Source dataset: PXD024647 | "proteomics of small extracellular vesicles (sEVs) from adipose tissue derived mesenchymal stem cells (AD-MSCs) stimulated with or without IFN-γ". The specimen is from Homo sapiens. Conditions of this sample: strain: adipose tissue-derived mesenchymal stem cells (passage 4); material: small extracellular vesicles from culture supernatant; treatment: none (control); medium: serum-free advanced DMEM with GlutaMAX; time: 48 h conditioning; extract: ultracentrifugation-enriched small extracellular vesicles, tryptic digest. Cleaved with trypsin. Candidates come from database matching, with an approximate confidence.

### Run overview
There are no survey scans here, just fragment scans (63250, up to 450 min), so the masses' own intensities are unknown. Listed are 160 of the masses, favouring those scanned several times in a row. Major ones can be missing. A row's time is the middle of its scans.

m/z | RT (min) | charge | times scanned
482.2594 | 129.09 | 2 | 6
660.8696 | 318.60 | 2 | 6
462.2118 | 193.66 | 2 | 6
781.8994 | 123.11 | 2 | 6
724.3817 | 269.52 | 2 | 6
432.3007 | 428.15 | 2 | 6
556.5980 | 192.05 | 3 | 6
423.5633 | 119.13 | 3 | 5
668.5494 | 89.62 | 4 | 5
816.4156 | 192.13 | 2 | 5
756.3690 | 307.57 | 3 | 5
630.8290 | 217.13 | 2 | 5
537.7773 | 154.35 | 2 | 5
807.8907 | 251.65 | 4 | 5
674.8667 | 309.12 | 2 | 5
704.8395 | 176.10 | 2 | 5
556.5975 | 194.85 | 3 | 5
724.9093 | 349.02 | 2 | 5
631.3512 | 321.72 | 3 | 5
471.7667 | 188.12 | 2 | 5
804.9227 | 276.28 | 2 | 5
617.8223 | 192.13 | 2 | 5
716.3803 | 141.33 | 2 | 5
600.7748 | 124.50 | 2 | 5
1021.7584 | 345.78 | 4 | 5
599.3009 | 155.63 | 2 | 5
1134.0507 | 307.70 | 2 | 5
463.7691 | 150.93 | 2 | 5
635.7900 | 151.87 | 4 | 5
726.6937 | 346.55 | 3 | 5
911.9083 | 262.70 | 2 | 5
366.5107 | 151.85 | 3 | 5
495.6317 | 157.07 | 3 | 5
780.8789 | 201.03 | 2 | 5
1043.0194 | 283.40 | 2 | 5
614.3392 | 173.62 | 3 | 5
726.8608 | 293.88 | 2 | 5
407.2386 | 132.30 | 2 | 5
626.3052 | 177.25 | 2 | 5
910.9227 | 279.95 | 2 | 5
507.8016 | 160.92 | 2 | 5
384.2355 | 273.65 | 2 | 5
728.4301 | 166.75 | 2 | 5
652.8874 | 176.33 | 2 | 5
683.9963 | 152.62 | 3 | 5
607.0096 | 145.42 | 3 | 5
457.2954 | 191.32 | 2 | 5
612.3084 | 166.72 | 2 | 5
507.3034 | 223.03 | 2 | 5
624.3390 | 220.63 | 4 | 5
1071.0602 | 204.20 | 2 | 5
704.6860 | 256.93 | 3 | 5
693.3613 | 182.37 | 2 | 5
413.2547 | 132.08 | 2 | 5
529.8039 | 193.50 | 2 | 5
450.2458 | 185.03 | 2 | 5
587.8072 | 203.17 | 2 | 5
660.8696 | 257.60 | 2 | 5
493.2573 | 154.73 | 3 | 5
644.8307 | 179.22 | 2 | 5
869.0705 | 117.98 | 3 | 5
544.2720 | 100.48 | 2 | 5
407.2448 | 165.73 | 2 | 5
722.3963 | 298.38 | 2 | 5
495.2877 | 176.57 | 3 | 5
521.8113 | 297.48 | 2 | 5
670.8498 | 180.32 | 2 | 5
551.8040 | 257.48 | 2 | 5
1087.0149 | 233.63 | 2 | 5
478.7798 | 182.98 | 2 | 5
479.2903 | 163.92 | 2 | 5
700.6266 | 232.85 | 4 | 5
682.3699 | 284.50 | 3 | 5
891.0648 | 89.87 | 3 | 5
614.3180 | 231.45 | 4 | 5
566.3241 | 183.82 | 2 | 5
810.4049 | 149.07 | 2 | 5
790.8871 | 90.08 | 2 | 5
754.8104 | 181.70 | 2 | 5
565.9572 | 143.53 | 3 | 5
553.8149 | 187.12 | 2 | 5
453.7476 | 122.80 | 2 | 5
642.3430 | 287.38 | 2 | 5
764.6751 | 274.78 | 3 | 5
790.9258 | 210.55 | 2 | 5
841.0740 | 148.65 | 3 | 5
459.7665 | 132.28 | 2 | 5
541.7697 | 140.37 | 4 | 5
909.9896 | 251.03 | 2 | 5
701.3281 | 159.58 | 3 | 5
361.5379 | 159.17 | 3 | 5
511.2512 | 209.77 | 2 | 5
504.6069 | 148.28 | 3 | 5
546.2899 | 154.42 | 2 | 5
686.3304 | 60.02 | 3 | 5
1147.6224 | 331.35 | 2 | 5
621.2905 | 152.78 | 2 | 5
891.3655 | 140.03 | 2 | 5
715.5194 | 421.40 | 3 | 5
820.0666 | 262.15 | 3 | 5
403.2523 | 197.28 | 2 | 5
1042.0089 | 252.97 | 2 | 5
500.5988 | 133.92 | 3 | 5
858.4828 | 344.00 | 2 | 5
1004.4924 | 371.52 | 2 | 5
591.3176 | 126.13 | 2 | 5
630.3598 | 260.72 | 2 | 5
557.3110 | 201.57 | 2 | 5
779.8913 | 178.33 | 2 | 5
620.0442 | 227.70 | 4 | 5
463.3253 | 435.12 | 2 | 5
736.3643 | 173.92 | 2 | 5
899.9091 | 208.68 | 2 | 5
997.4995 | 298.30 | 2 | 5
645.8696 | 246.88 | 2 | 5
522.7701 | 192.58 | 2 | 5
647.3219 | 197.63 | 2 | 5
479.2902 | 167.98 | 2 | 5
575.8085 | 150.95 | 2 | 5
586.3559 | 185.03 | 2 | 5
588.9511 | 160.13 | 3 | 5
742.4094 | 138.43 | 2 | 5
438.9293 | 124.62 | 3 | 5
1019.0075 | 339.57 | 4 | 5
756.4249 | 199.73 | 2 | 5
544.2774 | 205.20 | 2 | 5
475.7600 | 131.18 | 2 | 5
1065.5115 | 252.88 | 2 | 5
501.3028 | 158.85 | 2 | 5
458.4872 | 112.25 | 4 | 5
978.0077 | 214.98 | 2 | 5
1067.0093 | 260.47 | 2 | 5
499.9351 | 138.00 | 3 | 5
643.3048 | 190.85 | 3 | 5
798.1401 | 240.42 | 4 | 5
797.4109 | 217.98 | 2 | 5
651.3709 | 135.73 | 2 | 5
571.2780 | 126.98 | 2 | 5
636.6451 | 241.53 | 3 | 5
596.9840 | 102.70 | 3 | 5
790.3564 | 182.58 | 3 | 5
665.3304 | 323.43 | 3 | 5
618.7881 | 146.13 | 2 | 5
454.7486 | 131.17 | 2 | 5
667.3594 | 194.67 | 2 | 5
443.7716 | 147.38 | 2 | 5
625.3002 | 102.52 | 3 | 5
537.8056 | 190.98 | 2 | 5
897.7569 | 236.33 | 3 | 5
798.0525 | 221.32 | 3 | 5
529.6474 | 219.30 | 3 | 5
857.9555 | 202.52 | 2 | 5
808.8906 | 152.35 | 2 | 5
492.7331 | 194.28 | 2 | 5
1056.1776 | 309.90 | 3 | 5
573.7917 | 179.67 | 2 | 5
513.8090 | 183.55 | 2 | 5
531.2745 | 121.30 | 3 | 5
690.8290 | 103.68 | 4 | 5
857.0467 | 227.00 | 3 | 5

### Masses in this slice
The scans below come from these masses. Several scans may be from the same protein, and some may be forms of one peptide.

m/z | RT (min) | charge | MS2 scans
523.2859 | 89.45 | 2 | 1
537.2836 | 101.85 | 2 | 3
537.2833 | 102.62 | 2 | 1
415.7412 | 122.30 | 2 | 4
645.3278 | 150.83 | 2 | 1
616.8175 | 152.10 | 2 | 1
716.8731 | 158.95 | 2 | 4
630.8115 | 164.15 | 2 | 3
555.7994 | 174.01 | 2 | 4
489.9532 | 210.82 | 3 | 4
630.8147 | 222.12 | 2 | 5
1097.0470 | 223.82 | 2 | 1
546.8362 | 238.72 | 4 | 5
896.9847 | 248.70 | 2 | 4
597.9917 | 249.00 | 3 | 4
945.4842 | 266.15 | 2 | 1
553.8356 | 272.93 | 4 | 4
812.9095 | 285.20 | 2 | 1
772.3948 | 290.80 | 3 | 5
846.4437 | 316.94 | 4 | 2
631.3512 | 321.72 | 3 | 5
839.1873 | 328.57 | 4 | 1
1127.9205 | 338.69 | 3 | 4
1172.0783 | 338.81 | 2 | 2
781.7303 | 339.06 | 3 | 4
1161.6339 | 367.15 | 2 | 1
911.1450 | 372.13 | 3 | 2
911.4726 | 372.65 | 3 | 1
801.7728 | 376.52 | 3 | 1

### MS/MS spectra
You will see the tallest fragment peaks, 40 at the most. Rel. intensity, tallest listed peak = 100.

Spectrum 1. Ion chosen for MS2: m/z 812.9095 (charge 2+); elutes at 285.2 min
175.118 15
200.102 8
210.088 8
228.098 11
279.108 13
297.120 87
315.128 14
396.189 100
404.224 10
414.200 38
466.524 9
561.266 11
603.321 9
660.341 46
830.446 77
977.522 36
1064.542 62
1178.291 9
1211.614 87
Ranked matches:
1. [Formyl]-QASVFSFGLGAQAASR	highly likely, 90%
From: Collagen alpha-3(VI) chain (COL6A3, P12111)
Assignments:
175.118 15 y1
200.102 8 a2
210.088 8 b2-18
228.098 11 b2
279.108 13 unknown
297.120 87 b3-18
315.128 14 b3
396.189 100 b4-18
404.224 10 y4
414.200 38 b4
466.524 9 unknown
561.266 11 b5
603.321 9 y6
660.341 46 y7
830.446 77 y9
977.522 36 y10
1064.542 62 y11
1178.291 9 unknown
1211.614 87 y12

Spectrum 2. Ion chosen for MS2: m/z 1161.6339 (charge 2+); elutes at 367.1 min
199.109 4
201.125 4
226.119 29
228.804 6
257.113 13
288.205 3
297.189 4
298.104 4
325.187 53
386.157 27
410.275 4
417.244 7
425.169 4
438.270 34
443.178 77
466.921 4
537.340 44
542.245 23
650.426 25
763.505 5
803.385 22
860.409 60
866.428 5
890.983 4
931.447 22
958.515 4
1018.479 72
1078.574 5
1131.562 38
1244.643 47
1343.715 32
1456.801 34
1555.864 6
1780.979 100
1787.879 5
Ranked matches:
1. VE[Methyl]E[Methyl]GVPQVLVLISAGPSSDEIR	highly likely, 85%
From: Collagen alpha-3(VI) chain (COL6A3, P12111)
Assignments:
199.109 4 unknown
201.125 4 internal IS
226.119 29 internal PQ
228.804 6 unknown
257.113 13 unknown
288.205 3 y2
297.189 4 unknown
298.104 4 unknown
325.187 53 internal VPQ
386.157 27 unknown
410.275 4 unknown
417.244 7 y3
425.169 4 unknown
438.270 34 internal PQVL
443.178 77 unknown
466.921 4 unknown
537.340 44 internal PQVLV
542.245 23 unknown
650.426 25 internal PQVLVL
763.505 5 unknown
803.385 22 y7
860.409 60 y8
866.428 5 unknown
890.983 4 y17^2
931.447 22 y9
958.515 4 unknown
1018.479 72 y10
1078.574 5 unknown
1131.562 38 y11
1244.643 47 y12
1343.715 32 y13
1456.801 34 y14
1555.864 6 y15
1780.979 100 y17
1787.879 5 unknown

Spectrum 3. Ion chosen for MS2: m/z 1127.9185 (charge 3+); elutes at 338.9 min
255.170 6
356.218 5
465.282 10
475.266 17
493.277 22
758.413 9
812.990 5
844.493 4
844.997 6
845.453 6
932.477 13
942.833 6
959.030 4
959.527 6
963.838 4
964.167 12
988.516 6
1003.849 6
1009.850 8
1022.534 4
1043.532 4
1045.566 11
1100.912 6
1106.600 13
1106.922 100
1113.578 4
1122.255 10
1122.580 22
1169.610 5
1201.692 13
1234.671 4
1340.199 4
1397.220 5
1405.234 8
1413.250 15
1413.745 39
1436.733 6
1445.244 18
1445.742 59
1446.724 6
Ranked matches: unknown

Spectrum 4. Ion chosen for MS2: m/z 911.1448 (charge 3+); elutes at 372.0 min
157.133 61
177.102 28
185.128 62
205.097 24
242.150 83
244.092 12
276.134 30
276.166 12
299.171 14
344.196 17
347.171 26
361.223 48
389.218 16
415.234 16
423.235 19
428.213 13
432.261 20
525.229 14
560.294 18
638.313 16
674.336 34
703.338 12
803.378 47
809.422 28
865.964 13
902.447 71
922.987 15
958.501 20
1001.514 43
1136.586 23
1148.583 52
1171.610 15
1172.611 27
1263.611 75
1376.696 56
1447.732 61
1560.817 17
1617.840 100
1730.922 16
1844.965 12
Ranked matches:
1. ALGFAGGELANIGLALDFVVENHFTR	almost certain, 99%
From: Collagen alpha-3(VI) chain (COL6A3, P12111)
Assignments:
157.133 61 a2
177.102 28 internal GF-28
185.128 62 b2
205.097 24 internal GF
242.150 83 b3
244.092 12 internal EN
276.134 30 internal GFA
276.166 12 y2
299.171 14 internal LAN
344.196 17 unknown
347.171 26 unknown
361.223 48 a4
389.218 16 b4
415.234 16 unknown
423.235 19 y3
428.213 13 internal ELAN
432.261 20 unknown
525.229 14 unknown
560.294 18 y4
638.313 16 unknown
674.336 34 y5
703.338 12 b8
803.378 47 y6
809.422 28 y14^2
865.964 13 y15^2
902.447 71 y7
922.987 15 y16^2
958.501 20 y17^2
1001.514 43 unknown
1136.586 23 y21^2
1148.583 52 y9
1171.610 15 b13
1172.611 27 unknown
1263.611 75 y10
1376.696 56 y11
1447.732 61 y12
1560.817 17 y13
1617.840 100 y14
1730.922 16 b18
1844.965 12 y16

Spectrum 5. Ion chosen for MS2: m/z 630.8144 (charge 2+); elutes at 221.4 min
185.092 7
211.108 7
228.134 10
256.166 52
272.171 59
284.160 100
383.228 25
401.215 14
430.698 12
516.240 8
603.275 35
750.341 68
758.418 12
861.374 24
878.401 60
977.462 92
Ranked matches:
1. [Formyl]-VGVVQFSDEPR	highly likely, 90%
From: Collagen alpha-3(VI) chain (COL6A3, P12111)
Assignments:
185.092 7 b2
211.108 7 unknown
228.134 10 internal VQ
256.166 52 a3
272.171 59 y2
284.160 100 b3
383.228 25 b4
401.215 14 y3
430.698 12 y7-18^2
516.240 8 y4
603.275 35 y5
750.341 68 y6
758.418 12 unknown
861.374 24 y7-17
878.401 60 y7
977.462 92 y8

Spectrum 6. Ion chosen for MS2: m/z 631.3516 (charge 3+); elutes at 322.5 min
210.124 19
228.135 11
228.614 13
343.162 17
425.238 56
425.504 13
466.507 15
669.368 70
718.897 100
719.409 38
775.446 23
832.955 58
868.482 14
Ranked matches: unknown

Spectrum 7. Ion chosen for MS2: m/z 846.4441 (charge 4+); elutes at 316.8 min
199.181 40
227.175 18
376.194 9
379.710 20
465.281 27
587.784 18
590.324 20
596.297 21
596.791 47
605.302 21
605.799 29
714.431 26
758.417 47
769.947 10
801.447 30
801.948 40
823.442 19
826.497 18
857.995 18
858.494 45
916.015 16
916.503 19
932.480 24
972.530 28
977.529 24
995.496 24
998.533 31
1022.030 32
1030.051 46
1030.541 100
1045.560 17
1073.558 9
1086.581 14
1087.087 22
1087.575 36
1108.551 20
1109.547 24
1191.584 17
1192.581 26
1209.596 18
Ranked matches:
1. IITHPNFNGNTLDND[Carbamidomethyl]IM[Oxidation]LIKLSSPATLNSR	less likely, 25%
2. IITHPNFNGNTLD[Carbamidomethyl]NDIM[Oxidation]LIKLSSPATLNSR	less likely, 5%
3. IITHPNFNGNTLDNDIM[Oxidation]LIK[Carbamidomethyl]LSSPATLNSR	less likely, 5%
From: Trypsin (P00761, Sus scrofa), a common contaminant, if the peptide is right
Assignments for the first candidate:
199.181 40 a2
227.175 18 b2
376.194 9 y3
379.710 20 y7^2
465.281 27 b4
587.784 18 unknown
590.324 20 y5
596.297 21 b11-18^2
596.791 47 b11-17^2
605.302 21 b11^2
605.799 29 b11^2+i
714.431 26 unknown
758.417 47 y7
769.947 10 unknown
801.447 30 unknown
801.948 40 unknown
823.442 19 b7
826.497 18 unknown
857.995 18 unknown
858.494 45 unknown
916.015 16 unknown
916.503 19 y16^2
932.480 24 y9
972.530 28 unknown
977.529 24 unknown
995.496 24 unknown
998.533 31 unknown
1022.030 32 y18-18^2
1030.051 46 unknown
1030.541 100 unknown
1045.560 17 y10
1073.558 9 unknown
1086.581 14 unknown
1087.087 22 unknown
1087.575 36 y19^2
1108.551 20 b10
1109.547 24 b10+i
1191.584 17 b11-18
1192.581 26 b11-17
1209.596 18 b11

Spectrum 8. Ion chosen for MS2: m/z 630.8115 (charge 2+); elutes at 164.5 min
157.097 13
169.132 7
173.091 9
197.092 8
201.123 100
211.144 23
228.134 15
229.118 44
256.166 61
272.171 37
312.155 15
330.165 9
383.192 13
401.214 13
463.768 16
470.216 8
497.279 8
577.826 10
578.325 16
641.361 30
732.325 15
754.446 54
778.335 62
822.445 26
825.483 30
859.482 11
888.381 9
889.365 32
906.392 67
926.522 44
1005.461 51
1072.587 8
Ranked matches:
1. VGVVQFS[Formyl]DEPR	highly likely, 85%
From: Collagen alpha-3(VI) chain (COL6A3, P12111)
Assignments:
157.097 13 b2
169.132 7 unknown
173.091 9 unknown
197.092 8 unknown
201.123 100 unknown
211.144 23 unknown
228.134 15 unknown
229.118 44 unknown
256.166 61 b3
272.171 37 y2
312.155 15 unknown
330.165 9 unknown
383.192 13 unknown
401.214 13 y3
463.768 16 unknown
470.216 8 unknown
497.279 8 unknown
577.826 10 unknown
578.325 16 unknown
641.361 30 unknown
732.325 15 unknown
754.446 54 unknown
778.335 62 y6
822.445 26 unknown
825.483 30 unknown
859.482 11 unknown
888.381 9 y7-18
889.365 32 y7-17
906.392 67 y7
926.522 44 unknown
1005.461 51 y8
1072.587 8 unknown

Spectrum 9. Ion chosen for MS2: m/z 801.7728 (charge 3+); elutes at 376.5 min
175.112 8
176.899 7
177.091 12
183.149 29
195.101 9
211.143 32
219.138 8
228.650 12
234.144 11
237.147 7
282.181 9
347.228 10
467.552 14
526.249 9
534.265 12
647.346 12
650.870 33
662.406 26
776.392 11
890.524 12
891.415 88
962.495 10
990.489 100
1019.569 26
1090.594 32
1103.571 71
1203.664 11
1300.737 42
Ranked matches:
1. [Formyl]-VPTAHLEDVLPLAEDITTILSK	highly likely, 85%
From: Vitamin D-binding protein (GC, Q3MHN5, Bos taurus), a common contaminant
Assignments:
175.112 8 unknown
176.899 7 unknown
177.091 12 unknown
183.149 29 internal LP-28
195.101 9 unknown
211.143 32 internal LP
219.138 8 unknown
228.650 12 unknown
234.144 11 y2
237.147 7 unknown
282.181 9 internal PLA
347.228 10 y3
467.552 14 unknown
526.249 9 internal PLAED
534.265 12 b5
647.346 12 b6
650.870 33 y12^2
662.406 26 y6
776.392 11 b7
890.524 12 y8
891.415 88 b8
962.495 10 a9
990.489 100 b9
1019.569 26 y9
1090.594 32 y10
1103.571 71 b10
1203.664 11 y11
1300.737 42 y12

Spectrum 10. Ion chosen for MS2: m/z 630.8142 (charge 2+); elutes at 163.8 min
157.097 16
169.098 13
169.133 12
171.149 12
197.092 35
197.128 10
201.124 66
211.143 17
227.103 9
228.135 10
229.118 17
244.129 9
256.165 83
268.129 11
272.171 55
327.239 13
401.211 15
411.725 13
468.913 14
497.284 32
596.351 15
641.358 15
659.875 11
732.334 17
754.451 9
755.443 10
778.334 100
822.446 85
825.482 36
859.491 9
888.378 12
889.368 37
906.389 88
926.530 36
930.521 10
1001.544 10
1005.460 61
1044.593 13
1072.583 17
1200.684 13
The same precursor as scan 8. Recurring here: scan 8's b2, b3, y2, y3, y6, y7 and y8.
Ranked matches:
1. VGVVQFS[Formyl]DEPR	highly likely, 85%
From: Collagen alpha-3(VI) chain (COL6A3, P12111)
Assignments:
157.097 16 b2
169.098 13 unknown
169.133 12 unknown
171.149 12 unknown
197.092 35 unknown
197.128 10 unknown
201.124 66 unknown
211.143 17 unknown
227.103 9 internal EP
228.135 10 internal VQ
229.118 17 unknown
244.129 9 unknown
256.165 83 b3
268.129 11 unknown
272.171 55 y2
327.239 13 unknown
401.211 15 y3
411.725 13 unknown
468.913 14 unknown
497.284 32 unknown
596.351 15 unknown
641.358 15 unknown
659.875 11 unknown
732.334 17 unknown
754.451 9 unknown
755.443 10 unknown
778.334 100 y6
822.446 85 unknown
825.482 36 unknown
859.491 9 unknown
888.378 12 y7-18
889.368 37 y7-17
906.389 88 y7
926.530 36 unknown
930.521 10 unknown
1001.544 10 unknown
1005.460 61 y8
1044.593 13 unknown
1072.583 17 unknown
1200.684 13 unknown

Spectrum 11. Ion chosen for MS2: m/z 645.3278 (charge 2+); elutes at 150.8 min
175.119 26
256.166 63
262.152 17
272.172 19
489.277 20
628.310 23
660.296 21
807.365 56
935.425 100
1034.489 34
Ranked matches:
1. VGVVQFSDE[Carbamidomethyl]PR	less likely, 35%
2. VGVVQFSD[Carbamidomethyl]EPR	less likely, 35%
From: Collagen alpha-3(VI) chain (COL6A3, P12111), if the peptide is right
Assignments for the first candidate:
175.119 26 y1
256.166 63 b3
262.152 17 unknown
272.172 19 y2
489.277 20 unknown
628.310 23 unknown
660.296 21 y5
807.365 56 y6
935.425 100 y7
1034.489 34 y8

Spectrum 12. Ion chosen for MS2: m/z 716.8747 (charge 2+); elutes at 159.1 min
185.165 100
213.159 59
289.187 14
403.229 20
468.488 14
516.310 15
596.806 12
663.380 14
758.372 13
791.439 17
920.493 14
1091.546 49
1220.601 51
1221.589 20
Ranked matches:
1. VLEGNEQFINAAK	almost certain, 99%
From: Trypsin (P00761, Sus scrofa) (or a close relative), a common contaminant
Assignments:
185.165 100 a2
213.159 59 b2
289.187 14 y3
403.229 20 y4
468.488 14 unknown
516.310 15 y5
596.806 12 unknown
663.380 14 y6
758.372 13 unknown
791.439 17 y7
920.493 14 unknown
1091.546 49 y10
1220.601 51 unknown
1221.589 20 unknown

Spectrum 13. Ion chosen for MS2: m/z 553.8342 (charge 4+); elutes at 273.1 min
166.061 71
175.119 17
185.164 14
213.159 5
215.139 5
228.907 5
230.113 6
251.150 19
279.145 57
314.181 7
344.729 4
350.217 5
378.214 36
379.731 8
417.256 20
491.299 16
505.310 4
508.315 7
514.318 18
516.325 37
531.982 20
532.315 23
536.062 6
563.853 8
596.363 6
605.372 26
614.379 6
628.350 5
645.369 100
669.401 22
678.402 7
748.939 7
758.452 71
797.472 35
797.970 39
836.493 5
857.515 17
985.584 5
Ranked matches:
1. [Formyl]-HIVLKPPTIVTQVIEVNKR	highly likely, 90%
From: Collagen alpha-3(VI) chain (COL6A3, P12111)
Assignments:
166.061 71 b1
175.119 17 y1
185.164 14 internal IV-28
213.159 5 internal IV
215.139 5 internal TI
228.907 5 unknown
230.113 6 internal TQ
251.150 19 a2
279.145 57 b2
314.181 7 y5-18^2
344.729 4 unknown
350.217 5 a3
378.214 36 b3
379.731 8 y6^2
417.256 20 y3
491.299 16 b4
505.310 4 b9-18^2
508.315 7 internal PPTIV
514.318 18 b9^2
516.325 37 y4
531.982 20 y14^3
532.315 23 y14^3+i
536.062 6 unknown
563.853 8 b10^2
596.363 6 unknown
605.372 26 b11-18^2
614.379 6 b11^2
628.350 5 unknown
645.369 100 y5
669.401 22 b12-18^2
678.402 7 b12^2
748.939 7 y13^2
758.452 71 y6
797.472 35 y14^2
797.970 39 y14^2+i
836.493 5 unknown
857.515 17 y7
985.584 5 y8

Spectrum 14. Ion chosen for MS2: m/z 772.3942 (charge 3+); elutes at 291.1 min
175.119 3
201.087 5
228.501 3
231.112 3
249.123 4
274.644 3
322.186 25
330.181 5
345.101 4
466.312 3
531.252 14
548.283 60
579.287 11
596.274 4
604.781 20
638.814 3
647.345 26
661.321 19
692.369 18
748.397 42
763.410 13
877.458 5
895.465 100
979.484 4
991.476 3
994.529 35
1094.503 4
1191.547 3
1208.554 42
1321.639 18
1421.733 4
Ranked matches:
1. AELQHIATDDNLVFTVPEFR	almost certain, 99%
From: Collagen alpha-3(VI) chain (COL6A3, P12111)
Assignments:
175.119 3 y1
201.087 5 b2
228.501 3 unknown
231.112 3 internal FT-18
249.123 4 internal FT
274.644 3 y4^2
322.186 25 y2
330.181 5 unknown
345.101 4 internal DDN
466.312 3 unknown
531.252 14 y4-17
548.283 60 y4
579.287 11 b5
596.274 4 b11-17^2
604.781 20 b11^2
638.814 3 unknown
647.345 26 y5
661.321 19 b12^2
692.369 18 b6
748.397 42 y6
763.410 13 b7
877.458 5 y7-18
895.465 100 y7
979.484 4 b9
991.476 3 unknown
994.529 35 y8
1094.503 4 b10
1191.547 3 unknown
1208.554 42 b11
1321.639 18 b12
1421.733 4 unknown

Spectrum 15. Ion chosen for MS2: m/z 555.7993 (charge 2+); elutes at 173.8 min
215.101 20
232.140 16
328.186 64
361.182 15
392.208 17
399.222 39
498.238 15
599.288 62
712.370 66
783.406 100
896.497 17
Ranked matches:
1. [Formyl]-SVLALTHEGR	highly likely, 85%
From: Prostaglandin F2 receptor negative regulator (PTGFRN, Q9P2B2)
Assignments:
215.101 20 b2
232.140 16 y2
328.186 64 b3
361.182 15 y3
392.208 17 y7^2
399.222 39 b4
498.238 15 y4
599.288 62 y5
712.370 66 y6
783.406 100 y7
896.497 17 y8

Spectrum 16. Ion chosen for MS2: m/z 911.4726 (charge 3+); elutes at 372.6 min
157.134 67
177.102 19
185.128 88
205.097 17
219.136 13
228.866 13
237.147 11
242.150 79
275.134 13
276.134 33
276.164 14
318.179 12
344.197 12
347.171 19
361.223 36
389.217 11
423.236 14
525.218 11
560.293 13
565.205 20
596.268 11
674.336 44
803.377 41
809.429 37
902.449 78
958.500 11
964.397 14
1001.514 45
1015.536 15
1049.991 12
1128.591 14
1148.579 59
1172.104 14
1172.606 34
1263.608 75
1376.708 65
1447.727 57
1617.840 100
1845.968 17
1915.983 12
Ranked matches:
1. ALGFAGGELANIGLALDFVVENHFTR picked at isotope +1	about even, 40%
2. ALGFAGGELAN[Deamidated]IGLALDFVVENHFTR	less likely, 35%
From: Collagen alpha-3(VI) chain (COL6A3, P12111), if the peptide is right
Assignments for the first candidate:
157.134 67 a2
177.102 19 internal GF-28
185.128 88 b2
205.097 17 internal GF
219.136 13 unknown
228.866 13 unknown
237.147 11 unknown
242.150 79 b3
275.134 13 unknown
276.134 33 internal GFA
276.164 14 y2
318.179 12 internal LGF
344.197 12 unknown
347.171 19 unknown
361.223 36 a4
389.217 11 b4
423.236 14 y3
525.218 11 unknown
560.293 13 y4
565.205 20 unknown
596.268 11 unknown
674.336 44 y5
803.377 41 y6
809.429 37 y14^2
902.449 78 y7
958.500 11 y17^2
964.397 14 unknown
1001.514 45 b11
1015.536 15 unknown
1049.991 12 unknown
1128.591 14 unknown
1148.579 59 y9
1172.104 14 y22^2
1172.606 34 y22^2+i
1263.608 75 y10
1376.708 65 y11
1447.727 57 y12
1617.840 100 y14
1845.968 17 unknown
1915.983 12 y17

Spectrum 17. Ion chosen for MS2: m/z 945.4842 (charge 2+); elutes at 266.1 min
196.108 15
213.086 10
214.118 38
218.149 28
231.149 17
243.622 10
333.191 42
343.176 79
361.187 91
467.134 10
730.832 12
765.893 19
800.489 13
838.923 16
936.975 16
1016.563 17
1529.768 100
Ranked matches:
1. [Formyl]-GKFPDATETDLQELVAK	less likely, 35%
From: Vitamin D-binding protein (GC, Q3MHN5, Bos taurus), a common contaminant, if the peptide is right
Assignments:
196.108 15 b2-18
213.086 10 internal PD
214.118 38 b2
218.149 28 y2
231.149 17 unknown
243.622 10 unknown
333.191 42 a3
343.176 79 b3-18
361.187 91 b3
467.134 10 unknown
730.832 12 b13^2
765.893 19 unknown
800.489 13 y7
838.923 16 y15^2
936.975 16 unknown
1016.563 17 y9
1529.768 100 y14

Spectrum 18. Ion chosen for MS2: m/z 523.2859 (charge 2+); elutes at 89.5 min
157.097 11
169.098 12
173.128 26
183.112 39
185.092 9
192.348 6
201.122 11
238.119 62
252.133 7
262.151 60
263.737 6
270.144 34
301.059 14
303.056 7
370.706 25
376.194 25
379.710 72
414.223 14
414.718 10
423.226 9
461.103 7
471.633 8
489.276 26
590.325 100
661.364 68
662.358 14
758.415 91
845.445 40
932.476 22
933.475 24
Ranked matches:
1. LSSPATLNSR	almost certain, 99%
From: Trypsin (P00761, Sus scrofa), a common contaminant
Assignments:
157.097 11 internal SP-28
169.098 12 internal PA
173.128 26 a2
183.112 39 b2-18
185.092 9 internal SP
192.348 6 unknown
201.122 11 b2
238.119 62 unknown
252.133 7 unknown
262.151 60 y2
263.737 6 unknown
270.144 34 b3-18
301.059 14 unknown
303.056 7 unknown
370.706 25 y7-18^2
376.194 25 y3
379.710 72 y7^2
414.223 14 y8-18^2
414.718 10 y8-17^2
423.226 9 y8^2
461.103 7 unknown
471.633 8 unknown
489.276 26 y4
590.325 100 y5
661.364 68 y6
662.358 14 unknown
758.415 91 y7
845.445 40 y8
932.476 22 y9
933.475 24 y9+i

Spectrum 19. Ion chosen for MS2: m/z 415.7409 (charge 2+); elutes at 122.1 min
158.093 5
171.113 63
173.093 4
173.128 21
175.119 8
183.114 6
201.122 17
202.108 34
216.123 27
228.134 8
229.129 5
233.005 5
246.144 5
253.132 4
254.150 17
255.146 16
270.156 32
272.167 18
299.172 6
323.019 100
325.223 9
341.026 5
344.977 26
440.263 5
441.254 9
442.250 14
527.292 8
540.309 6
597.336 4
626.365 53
Ranked matches:
1. [Formyl]-NLGKVGSK	less likely, 25%
2. NLGKVGS[Formyl]K	less likely, 5%
From: Albumin (ALB, P02768), if the peptide is right
Assignments for the first candidate:
158.093 5 unknown
171.113 63 unknown
173.093 4 unknown
173.128 21 unknown
175.119 8 unknown
183.114 6 unknown
201.122 17 unknown
202.108 34 unknown
216.123 27 unknown
228.134 8 a2
229.129 5 unknown
233.005 5 unknown
246.144 5 unknown
253.132 4 unknown
254.150 17 unknown
255.146 16 unknown
270.156 32 unknown
272.167 18 unknown
299.172 6 b6^2
323.019 100 unknown
325.223 9 unknown
341.026 5 unknown
344.977 26 unknown
440.263 5 unknown
441.254 9 b4
442.250 14 unknown
527.292 8 unknown
540.309 6 b5
597.336 4 b6
626.365 53 unknown

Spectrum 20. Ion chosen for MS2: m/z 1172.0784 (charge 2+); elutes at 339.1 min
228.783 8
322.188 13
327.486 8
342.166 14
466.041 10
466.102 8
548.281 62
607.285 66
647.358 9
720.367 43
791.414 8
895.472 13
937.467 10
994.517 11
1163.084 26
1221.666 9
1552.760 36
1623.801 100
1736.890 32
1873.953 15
Relative to scan 14, the neutral mass is about 27.98 Da heavier. Shared peaks include that scan's y2, y4, y5, y7 and y8. Moved by the same mass: that scan's b6 to 720.367.
Ranked matches:
1. [Formyl]-AELQHIATDDNLVFTVPEFR	highly likely, 85%
From: Collagen alpha-3(VI) chain (COL6A3, P12111)
Assignments:
228.783 8 unknown
322.188 13 y2
327.486 8 unknown
342.166 14 b3
466.041 10 unknown
466.102 8 unknown
548.281 62 y4
607.285 66 b5
647.358 9 y5
720.367 43 b6
791.414 8 b7
895.472 13 y7
937.467 10 y16^2
994.517 11 y8
1163.084 26 prec-18^2
1221.666 9 y10
1552.760 36 y13
1623.801 100 y14
1736.890 32 y15
1873.953 15 y16

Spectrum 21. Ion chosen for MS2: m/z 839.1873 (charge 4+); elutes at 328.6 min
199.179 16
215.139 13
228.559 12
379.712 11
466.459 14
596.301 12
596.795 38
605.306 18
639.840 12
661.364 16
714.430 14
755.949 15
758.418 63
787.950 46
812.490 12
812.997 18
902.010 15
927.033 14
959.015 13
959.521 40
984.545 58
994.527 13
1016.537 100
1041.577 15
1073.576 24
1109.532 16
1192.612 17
Ranked matches:
1. IITHPNFNGNTLDNDIM[Oxidation]LIKLS[Formyl]SPATLNSR	less likely, 20%
2. IITHPNFNGNTLDNDIM[Oxidation]LIKLSS[Formyl]PATLNSR	less likely, 20%
From: Trypsin (P00761, Sus scrofa), a common contaminant, if the peptide is right
Assignments for the first candidate:
199.179 16 a2
215.139 13 internal IT
228.559 12 unknown
379.712 11 y7^2
466.459 14 unknown
596.301 12 b11-18^2
596.795 38 b11-17^2
605.306 18 b11^2
639.840 12 unknown
661.364 16 y6
714.430 14 unknown
755.949 15 unknown
758.418 63 y7
787.950 46 unknown
812.490 12 unknown
812.997 18 unknown
902.010 15 unknown
927.033 14 unknown
959.015 13 y17^2
959.521 40 unknown
984.545 58 unknown
994.527 13 b9
1016.537 100 y18^2
1041.577 15 unknown
1073.576 24 y10
1109.532 16 unknown
1192.612 17 unknown

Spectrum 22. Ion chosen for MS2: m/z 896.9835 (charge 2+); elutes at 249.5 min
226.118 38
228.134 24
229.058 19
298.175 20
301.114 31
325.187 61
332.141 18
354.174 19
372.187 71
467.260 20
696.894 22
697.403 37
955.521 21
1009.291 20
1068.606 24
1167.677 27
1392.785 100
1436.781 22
Ranked matches:
1. AGDGVPQVIVVLTDGHSK picked at isotope +1	highly likely, 90%
From: Collagen alpha-3(VI) chain (COL6A3, P12111)
Assignments:
226.118 38 internal PQ
228.134 24 internal QV
229.058 19 unknown
298.175 20 unknown
301.114 31 b4
325.187 61 internal VPQ
332.141 18 unknown
354.174 19 y3-17
372.187 71 unknown
467.260 20 unknown
696.894 22 y13^2
697.403 37 unknown
955.521 21 y9
1009.291 20 unknown
1068.606 24 y10
1167.677 27 y11
1392.785 100 y13
1436.781 22 unknown

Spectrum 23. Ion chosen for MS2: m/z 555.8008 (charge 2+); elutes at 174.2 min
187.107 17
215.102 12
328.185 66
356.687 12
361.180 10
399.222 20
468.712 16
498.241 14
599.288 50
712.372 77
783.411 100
The same precursor as scan 15 and at about the same time. Shared peaks include scan 15's b2, b3, b4, y3, y4, y5, y6 and y7.
Ranked matches:
1. [Formyl]-SVLALTHEGR	more likely than not, 75%
2. S[Formyl]VLALTHEGR	less likely, 10%
From: Prostaglandin F2 receptor negative regulator (PTGFRN, Q9P2B2)
Assignments for the first candidate:
187.107 17 a2
215.102 12 b2
328.185 66 b3
356.687 12 y6^2
361.180 10 y3
399.222 20 b4
468.712 16 unknown
498.241 14 y4
599.288 50 y5
712.372 77 y6
783.411 100 y7

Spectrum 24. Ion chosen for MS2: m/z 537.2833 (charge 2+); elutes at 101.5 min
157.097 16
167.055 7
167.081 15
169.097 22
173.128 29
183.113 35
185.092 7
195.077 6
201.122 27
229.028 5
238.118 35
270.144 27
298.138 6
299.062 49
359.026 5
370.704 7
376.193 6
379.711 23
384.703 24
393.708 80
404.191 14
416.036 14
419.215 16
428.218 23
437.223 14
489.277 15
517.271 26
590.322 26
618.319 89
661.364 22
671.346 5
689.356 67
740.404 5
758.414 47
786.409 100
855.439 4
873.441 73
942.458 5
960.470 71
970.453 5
Against scan 18, this peptide measures about 27.99 Da heavier. Recurring here: scan 18's b2. Moved by the same mass: scan 18's y3 to 404.191, y4 to 517.271, y5 to 618.319, y6 to 689.356, y7 to 786.409.
Ranked matches:
1. LSSPATLNS[Formyl]R	about even, 50%
2. LSSPAT[Formyl]LNSR	less likely, 30%
From: Trypsin (P00761, Sus scrofa), a common contaminant, if the peptide is right
Assignments for the first candidate:
157.097 16 internal SP-28
167.055 7 unknown
167.081 15 internal SP-18
169.097 22 internal PA
173.128 29 a2
183.113 35 b2-18
185.092 7 internal SP
195.077 6 unknown
201.122 27 b2
229.028 5 unknown
238.118 35 unknown
270.144 27 b3-18
298.138 6 unknown
299.062 49 unknown
359.026 5 unknown
370.704 7 unknown
376.193 6 unknown
379.711 23 unknown
384.703 24 y7-18^2
393.708 80 y7^2
404.191 14 y3
416.036 14 unknown
419.215 16 unknown
428.218 23 y8-18^2
437.223 14 y8^2
489.277 15 unknown
517.271 26 y4
590.322 26 unknown
618.319 89 y5
661.364 22 unknown
671.346 5 y6-18
689.356 67 y6
740.404 5 unknown
758.414 47 unknown
786.409 100 y7
855.439 4 unknown
873.441 73 y8
942.458 5 y9-18
960.470 71 y9
970.453 5 unknown

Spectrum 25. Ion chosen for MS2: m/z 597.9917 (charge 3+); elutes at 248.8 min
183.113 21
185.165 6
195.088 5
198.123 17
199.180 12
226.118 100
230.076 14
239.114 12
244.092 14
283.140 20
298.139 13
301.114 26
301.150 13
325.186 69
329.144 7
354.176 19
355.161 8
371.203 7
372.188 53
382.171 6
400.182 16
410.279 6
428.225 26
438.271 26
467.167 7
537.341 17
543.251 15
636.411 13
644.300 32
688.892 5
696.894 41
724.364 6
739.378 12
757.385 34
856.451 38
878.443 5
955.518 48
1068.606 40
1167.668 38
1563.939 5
Ranked matches:
1. AGDGVPQVIVVLTDGHSK	almost certain, 99%
From: Collagen alpha-3(VI) chain (COL6A3, P12111)
Assignments:
183.113 21 unknown
185.165 6 unknown
195.088 5 internal GH
198.123 17 internal PQ-28
199.180 12 unknown
226.118 100 internal PQ
230.076 14 internal GDG
239.114 12 unknown
244.092 14 b3
283.140 20 unknown
298.139 13 unknown
301.114 26 b4
301.150 13 unknown
325.186 69 internal VPQ
329.144 7 internal GDGV
354.176 19 y3-17
355.161 8 unknown
371.203 7 y3
372.188 53 a5
382.171 6 b5-18
400.182 16 b5
410.279 6 unknown
428.225 26 y4
438.271 26 internal PQVI
467.167 7 unknown
537.341 17 internal PQVIV
543.251 15 y5
636.411 13 internal PQVIVV
644.300 32 y6
688.892 5 unknown
696.894 41 y13^2
724.364 6 b8
739.378 12 y7-18
757.385 34 y7
856.451 38 y8
878.443 5 unknown
955.518 48 y9
1068.606 40 y10
1167.668 38 y11
1563.939 5 unknown

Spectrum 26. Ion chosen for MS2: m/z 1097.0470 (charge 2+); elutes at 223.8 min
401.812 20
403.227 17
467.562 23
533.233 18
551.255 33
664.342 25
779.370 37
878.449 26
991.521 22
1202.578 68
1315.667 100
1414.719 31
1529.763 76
Ranked matches:
1. LGEHNIDVLE[Dehydrated]GNEQFINAAK	less likely, 20%
2. LGEHNIDVLEGNE[Dehydrated]QFINAAK	less likely, 20%
From: Trypsin (P00761, Sus scrofa), a common contaminant, if the peptide is right
Assignments for the first candidate:
401.812 20 unknown
403.227 17 y4
467.562 23 unknown
533.233 18 unknown
551.255 33 b5
664.342 25 b6
779.370 37 b7
878.449 26 unknown
991.521 22 b9
1202.578 68 y11
1315.667 100 y12
1414.719 31 y13
1529.763 76 y14

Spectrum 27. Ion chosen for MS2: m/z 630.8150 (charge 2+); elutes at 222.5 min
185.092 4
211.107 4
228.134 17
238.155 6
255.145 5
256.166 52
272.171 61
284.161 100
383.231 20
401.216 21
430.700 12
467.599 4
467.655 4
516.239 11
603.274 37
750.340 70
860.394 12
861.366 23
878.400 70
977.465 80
The same precursor as scan 5. Recurring here: scan 5's b4, y2, y3, y4, y5, y6, y7 and y8.
Ranked matches:
1. [Formyl]-VGVVQFSDEPR	highly likely, 90%
From: Collagen alpha-3(VI) chain (COL6A3, P12111)
Assignments:
185.092 4 b2
211.107 4 unknown
228.134 17 internal VQ
238.155 6 unknown
255.145 5 y2-17
256.166 52 a3
272.171 61 y2
284.161 100 b3
383.231 20 b4
401.216 21 y3
430.700 12 y7-18^2
467.599 4 unknown
467.655 4 unknown
516.239 11 y4
603.274 37 y5
750.340 70 y6
860.394 12 y7-18
861.366 23 y7-17
878.400 70 y7
977.465 80 y8

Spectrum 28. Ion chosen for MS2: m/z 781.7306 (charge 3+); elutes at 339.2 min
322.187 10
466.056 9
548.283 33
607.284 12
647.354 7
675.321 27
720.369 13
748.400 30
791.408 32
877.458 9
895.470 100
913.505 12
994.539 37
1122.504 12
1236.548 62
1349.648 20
Same neutral mass as scan 20, at another charge and at about the same time. Shared peaks include that scan's b5, b6, b7, y2, y4, y5, y7 and y8.
Ranked matches:
1. [Formyl]-AELQHIATDDNLVFTVPEFR	about even, 55%
From: Collagen alpha-3(VI) chain (COL6A3, P12111), if the peptide is right
Assignments:
322.187 10 y2
466.056 9 unknown
548.283 33 y4
607.284 12 b5
647.354 7 y5
675.321 27 b12^2
720.369 13 b6
748.400 30 y6
791.408 32 b7
877.458 9 y7-18
895.470 100 y7
913.505 12 unknown
994.539 37 y8
1122.504 12 b10
1236.548 62 b11
1349.648 20 b12

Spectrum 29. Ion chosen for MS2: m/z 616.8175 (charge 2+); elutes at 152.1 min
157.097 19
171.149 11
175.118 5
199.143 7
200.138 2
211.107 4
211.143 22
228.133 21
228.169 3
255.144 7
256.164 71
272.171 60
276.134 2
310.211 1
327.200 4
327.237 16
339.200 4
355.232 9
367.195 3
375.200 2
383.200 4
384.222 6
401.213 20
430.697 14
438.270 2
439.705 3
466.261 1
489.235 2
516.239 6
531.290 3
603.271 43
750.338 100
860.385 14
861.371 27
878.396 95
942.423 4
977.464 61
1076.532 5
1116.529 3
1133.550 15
Compared with scan 8, this peptide measures about 27.99 Da lighter. The peaks in common include that scan's b2, b3, y2 and y3. Moved by the same mass: that scan's y6 to 750.338, y7 to 878.396, y8 to 977.464.
Ranked matches:
1. VGVVQFSDEPR	almost certain, 99%
From: Collagen alpha-3(VI) chain (COL6A3, P12111)
Assignments:
157.097 19 b2
171.149 11 internal VV-28
175.118 5 y1
199.143 7 internal VV
200.138 2 internal VQ-28
211.107 4 unknown
211.143 22 unknown
228.133 21 internal VQ
228.169 3 a3
255.144 7 y2-17
256.164 71 b3
272.171 60 y2
276.134 2 internal QF
310.211 1 unknown
327.200 4 internal VVQ
327.237 16 a4
339.200 4 unknown
355.232 9 b4
367.195 3 unknown
375.200 2 internal VQF
383.200 4 y3-18
384.222 6 internal GVVQ
401.213 20 y3
430.697 14 y7-18^2
438.270 2 unknown
439.705 3 y7^2
466.261 1 b5-17
489.235 2 y8^2
516.239 6 y4
531.290 3 unknown
603.271 43 y5
750.338 100 y6
860.385 14 y7-18
861.371 27 y7-17
878.396 95 y7
942.423 4 unknown
977.464 61 y8
1076.532 5 y9
1116.529 3 y10-17
1133.550 15 y10

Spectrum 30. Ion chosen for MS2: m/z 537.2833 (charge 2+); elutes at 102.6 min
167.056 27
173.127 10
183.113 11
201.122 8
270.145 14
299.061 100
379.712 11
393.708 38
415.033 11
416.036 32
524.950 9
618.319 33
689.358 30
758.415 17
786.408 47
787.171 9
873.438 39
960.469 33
Compared with scan 18, the neutral mass is about 27.99 Da heavier. Shared peaks include scan 18's b2. Moved by the same mass, divided by the ion's charge: scan 18's y5 to 618.319, y6 to 689.358, y7 to 786.408, y7^2 to 393.708, y8 to 873.438.
Ranked matches:
1. LSSPATLNS[Formyl]R	about even, 60%
2. LSSPAT[Formyl]LNSR	less likely, 25%
From: Trypsin (P00761, Sus scrofa), a common contaminant
Assignments for the first candidate:
167.056 27 unknown
173.127 10 a2
183.113 11 b2-18
201.122 8 b2
270.145 14 b3-18
299.061 100 unknown
379.712 11 unknown
393.708 38 y7^2
415.033 11 unknown
416.036 32 unknown
524.950 9 unknown
618.319 33 y5
689.358 30 y6
758.415 17 unknown
786.408 47 y7
787.171 9 unknown
873.438 39 y8
960.469 33 y9

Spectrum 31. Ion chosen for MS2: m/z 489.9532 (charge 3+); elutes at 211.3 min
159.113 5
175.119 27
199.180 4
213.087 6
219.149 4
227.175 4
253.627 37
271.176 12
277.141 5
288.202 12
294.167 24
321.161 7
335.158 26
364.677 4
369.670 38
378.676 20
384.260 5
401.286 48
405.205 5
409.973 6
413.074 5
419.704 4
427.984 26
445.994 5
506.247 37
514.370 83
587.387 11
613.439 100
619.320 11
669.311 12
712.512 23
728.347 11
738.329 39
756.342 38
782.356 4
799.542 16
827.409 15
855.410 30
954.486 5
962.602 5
Ranked matches:
1. RHPDYSVVLLLR	almost certain, 99%
From: Albumin (ALB, P02768)
Assignments:
159.113 5 unknown
175.119 27 y1
199.180 4 internal LL-28
213.087 6 internal PD
219.149 4 unknown
227.175 4 internal LL
253.627 37 b4^2
271.176 12 y2-17
277.141 5 b2-17
288.202 12 y2
294.167 24 b2
321.161 7 unknown
335.158 26 b5^2
364.677 4 unknown
369.670 38 b6-18^2
378.676 20 b6^2
384.260 5 y3-17
401.286 48 y3
405.205 5 unknown
409.973 6 unknown
413.074 5 unknown
419.704 4 unknown
427.984 26 unknown
445.994 5 unknown
506.247 37 b4
514.370 83 y4
587.387 11 unknown
613.439 100 y5
619.320 11 unknown
669.311 12 b5
712.512 23 y6
728.347 11 a6
738.329 39 b6-18
756.342 38 b6
782.356 4 unknown
799.542 16 y7
827.409 15 unknown
855.410 30 b7
954.486 5 b8
962.602 5 y8

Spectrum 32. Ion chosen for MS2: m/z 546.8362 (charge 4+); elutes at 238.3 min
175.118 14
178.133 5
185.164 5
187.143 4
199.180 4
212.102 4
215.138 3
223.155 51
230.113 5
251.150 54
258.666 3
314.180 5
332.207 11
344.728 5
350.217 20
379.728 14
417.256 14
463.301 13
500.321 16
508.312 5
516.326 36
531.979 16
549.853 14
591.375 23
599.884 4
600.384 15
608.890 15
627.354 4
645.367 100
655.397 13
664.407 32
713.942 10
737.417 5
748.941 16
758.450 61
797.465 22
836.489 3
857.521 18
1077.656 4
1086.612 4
Relative to scan 13, this peptide measures about 27.99 Da lighter. Shared peaks include scan 13's y4, y5, y6, y6^2, y7, y13^2, y14^2 and y14^3. Moved by the same mass, divided by the ion's charge: that scan's b2 to 251.150, b3 to 350.217, b4 to 463.301, b9^2 to 500.321, b10^2 to 549.853.
Ranked matches:
1. HIVLKPPTIVTQVIEVNKR	almost certain, 99%
From: Collagen alpha-3(VI) chain (COL6A3, P12111)
Assignments:
175.118 14 y1
178.133 5 unknown
185.164 5 unknown
187.143 4 internal TI-28
199.180 4 unknown
212.102 4 internal TQ-18
215.138 3 internal TI
223.155 51 a2
230.113 5 internal TQ
251.150 54 b2
258.666 3 y4^2
314.180 5 y5-18^2
332.207 11 b3-18
344.728 5 b6^2
350.217 20 b3
379.728 14 y6^2
417.256 14 y3
463.301 13 b4
500.321 16 b9^2
508.312 5 internal PPTIV
516.326 36 y4
531.979 16 y14^3
549.853 14 b10^2
591.375 23 b11-18^2
599.884 4 unknown
600.384 15 unknown
608.890 15 unknown
627.354 4 y5-18
645.367 100 y5
655.397 13 b12-18^2
664.407 32 b12^2
713.942 10 b13^2
737.417 5 unknown
748.941 16 y13^2
758.450 61 y6
797.465 22 y14^2
836.489 3 unknown
857.521 18 y7
1077.656 4 unknown
1086.612 4 unknown

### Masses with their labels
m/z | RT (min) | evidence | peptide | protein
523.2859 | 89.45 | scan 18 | LSSPATLNSR | Trypsin (P00761) of Sus scrofa, a contaminant
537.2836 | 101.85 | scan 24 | LSSPATLNS[Formyl]R (uncertain) | Trypsin (P00761) of Sus scrofa, a contaminant, if the peptide is right
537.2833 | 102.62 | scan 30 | LSSPATLNS[Formyl]R (site uncertain) | Trypsin (P00761) of Sus scrofa, a contaminant
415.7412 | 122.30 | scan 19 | [Formyl]-NLGKVGSK (only a guess) | ALB, if the peptide is right
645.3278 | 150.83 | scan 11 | VGVVQFSDE[Carbamidomethyl]PR (only a guess) | COL6A3, if the peptide is right
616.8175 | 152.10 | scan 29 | VGVVQFSDEPR | COL6A3
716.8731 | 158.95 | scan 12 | VLEGNEQFINAAK | Trypsin (P00761) of Sus scrofa (or a close relative), a contaminant
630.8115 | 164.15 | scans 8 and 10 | VGVVQFS[Formyl]DEPR | COL6A3
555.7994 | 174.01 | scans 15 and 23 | [Formyl]-SVLALTHEGR | PTGFRN
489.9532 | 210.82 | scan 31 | RHPDYSVVLLLR | ALB
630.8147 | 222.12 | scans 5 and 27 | [Formyl]-VGVVQFSDEPR | COL6A3
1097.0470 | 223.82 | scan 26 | LGEHNIDVLE[Dehydrated]GNEQFINAAK (only a guess) | Trypsin (P00761) of Sus scrofa, a contaminant, if the peptide is right
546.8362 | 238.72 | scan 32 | HIVLKPPTIVTQVIEVNKR | COL6A3
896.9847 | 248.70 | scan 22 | AGDGVPQVIVVLTDGHSK picked at isotope +1 | COL6A3
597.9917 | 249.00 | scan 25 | AGDGVPQVIVVLTDGHSK | COL6A3
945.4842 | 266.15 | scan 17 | [Formyl]-GKFPDATETDLQELVAK (only a guess) | GC of Bos taurus, a contaminant, if the peptide is right
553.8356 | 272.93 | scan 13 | [Formyl]-HIVLKPPTIVTQVIEVNKR | COL6A3
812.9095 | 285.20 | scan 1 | [Formyl]-QASVFSFGLGAQAASR | COL6A3
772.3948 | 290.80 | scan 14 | AELQHIATDDNLVFTVPEFR | COL6A3
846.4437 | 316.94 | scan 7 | IITHPNFNGNTLDND[Carbamidomethyl]IM[Oxidation]LIKLSSPATLNSR (only a guess) | Trypsin (P00761) of Sus scrofa, a contaminant, if the peptide is right
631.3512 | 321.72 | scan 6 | no label | -
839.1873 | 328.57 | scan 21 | IITHPNFNGNTLDNDIM[Oxidation]LIKLS[Formyl]SPATLNSR (only a guess) | Trypsin (P00761) of Sus scrofa, a contaminant, if the peptide is right
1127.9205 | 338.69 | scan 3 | no label | -
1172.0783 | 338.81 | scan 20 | [Formyl]-AELQHIATDDNLVFTVPEFR | COL6A3
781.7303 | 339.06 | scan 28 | [Formyl]-AELQHIATDDNLVFTVPEFR (uncertain) | COL6A3, if the peptide is right
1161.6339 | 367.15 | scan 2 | VE[Methyl]E[Methyl]GVPQVLVLISAGPSSDEIR | COL6A3
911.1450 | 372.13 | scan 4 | ALGFAGGELANIGLALDFVVENHFTR | COL6A3
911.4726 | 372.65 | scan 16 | ALGFAGGELANIGLALDFVVENHFTR picked at isotope +1 (only a guess) | COL6A3, if the peptide is right
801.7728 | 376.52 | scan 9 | [Formyl]-VPTAHLEDVLPLAEDITTILSK | GC of Bos taurus, a contaminant

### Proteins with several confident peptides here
- Scans 1, 2, 4, 5, 8, 10, 13, 14, 20, 22, 25, 27, 29 and 32: 7 peptides of Collagen alpha-3(VI) chain (COL6A3, P12111). These scans cover residues 138-155, 281-291, 311-336, 342-363, 371-406 and 426-444 of its 3177 residues. Scans 11, 16 and 28 may belong here too.
- Scans 12, 18 and 30: 2 peptides of Trypsin (P00761, Sus scrofa), a common contaminant. These scans cover residues 65-77 and 98-107 of its 231 residues. 1 of the peptides could also come from a close relative. Scans 7, 21, 24 and 26 may belong here too.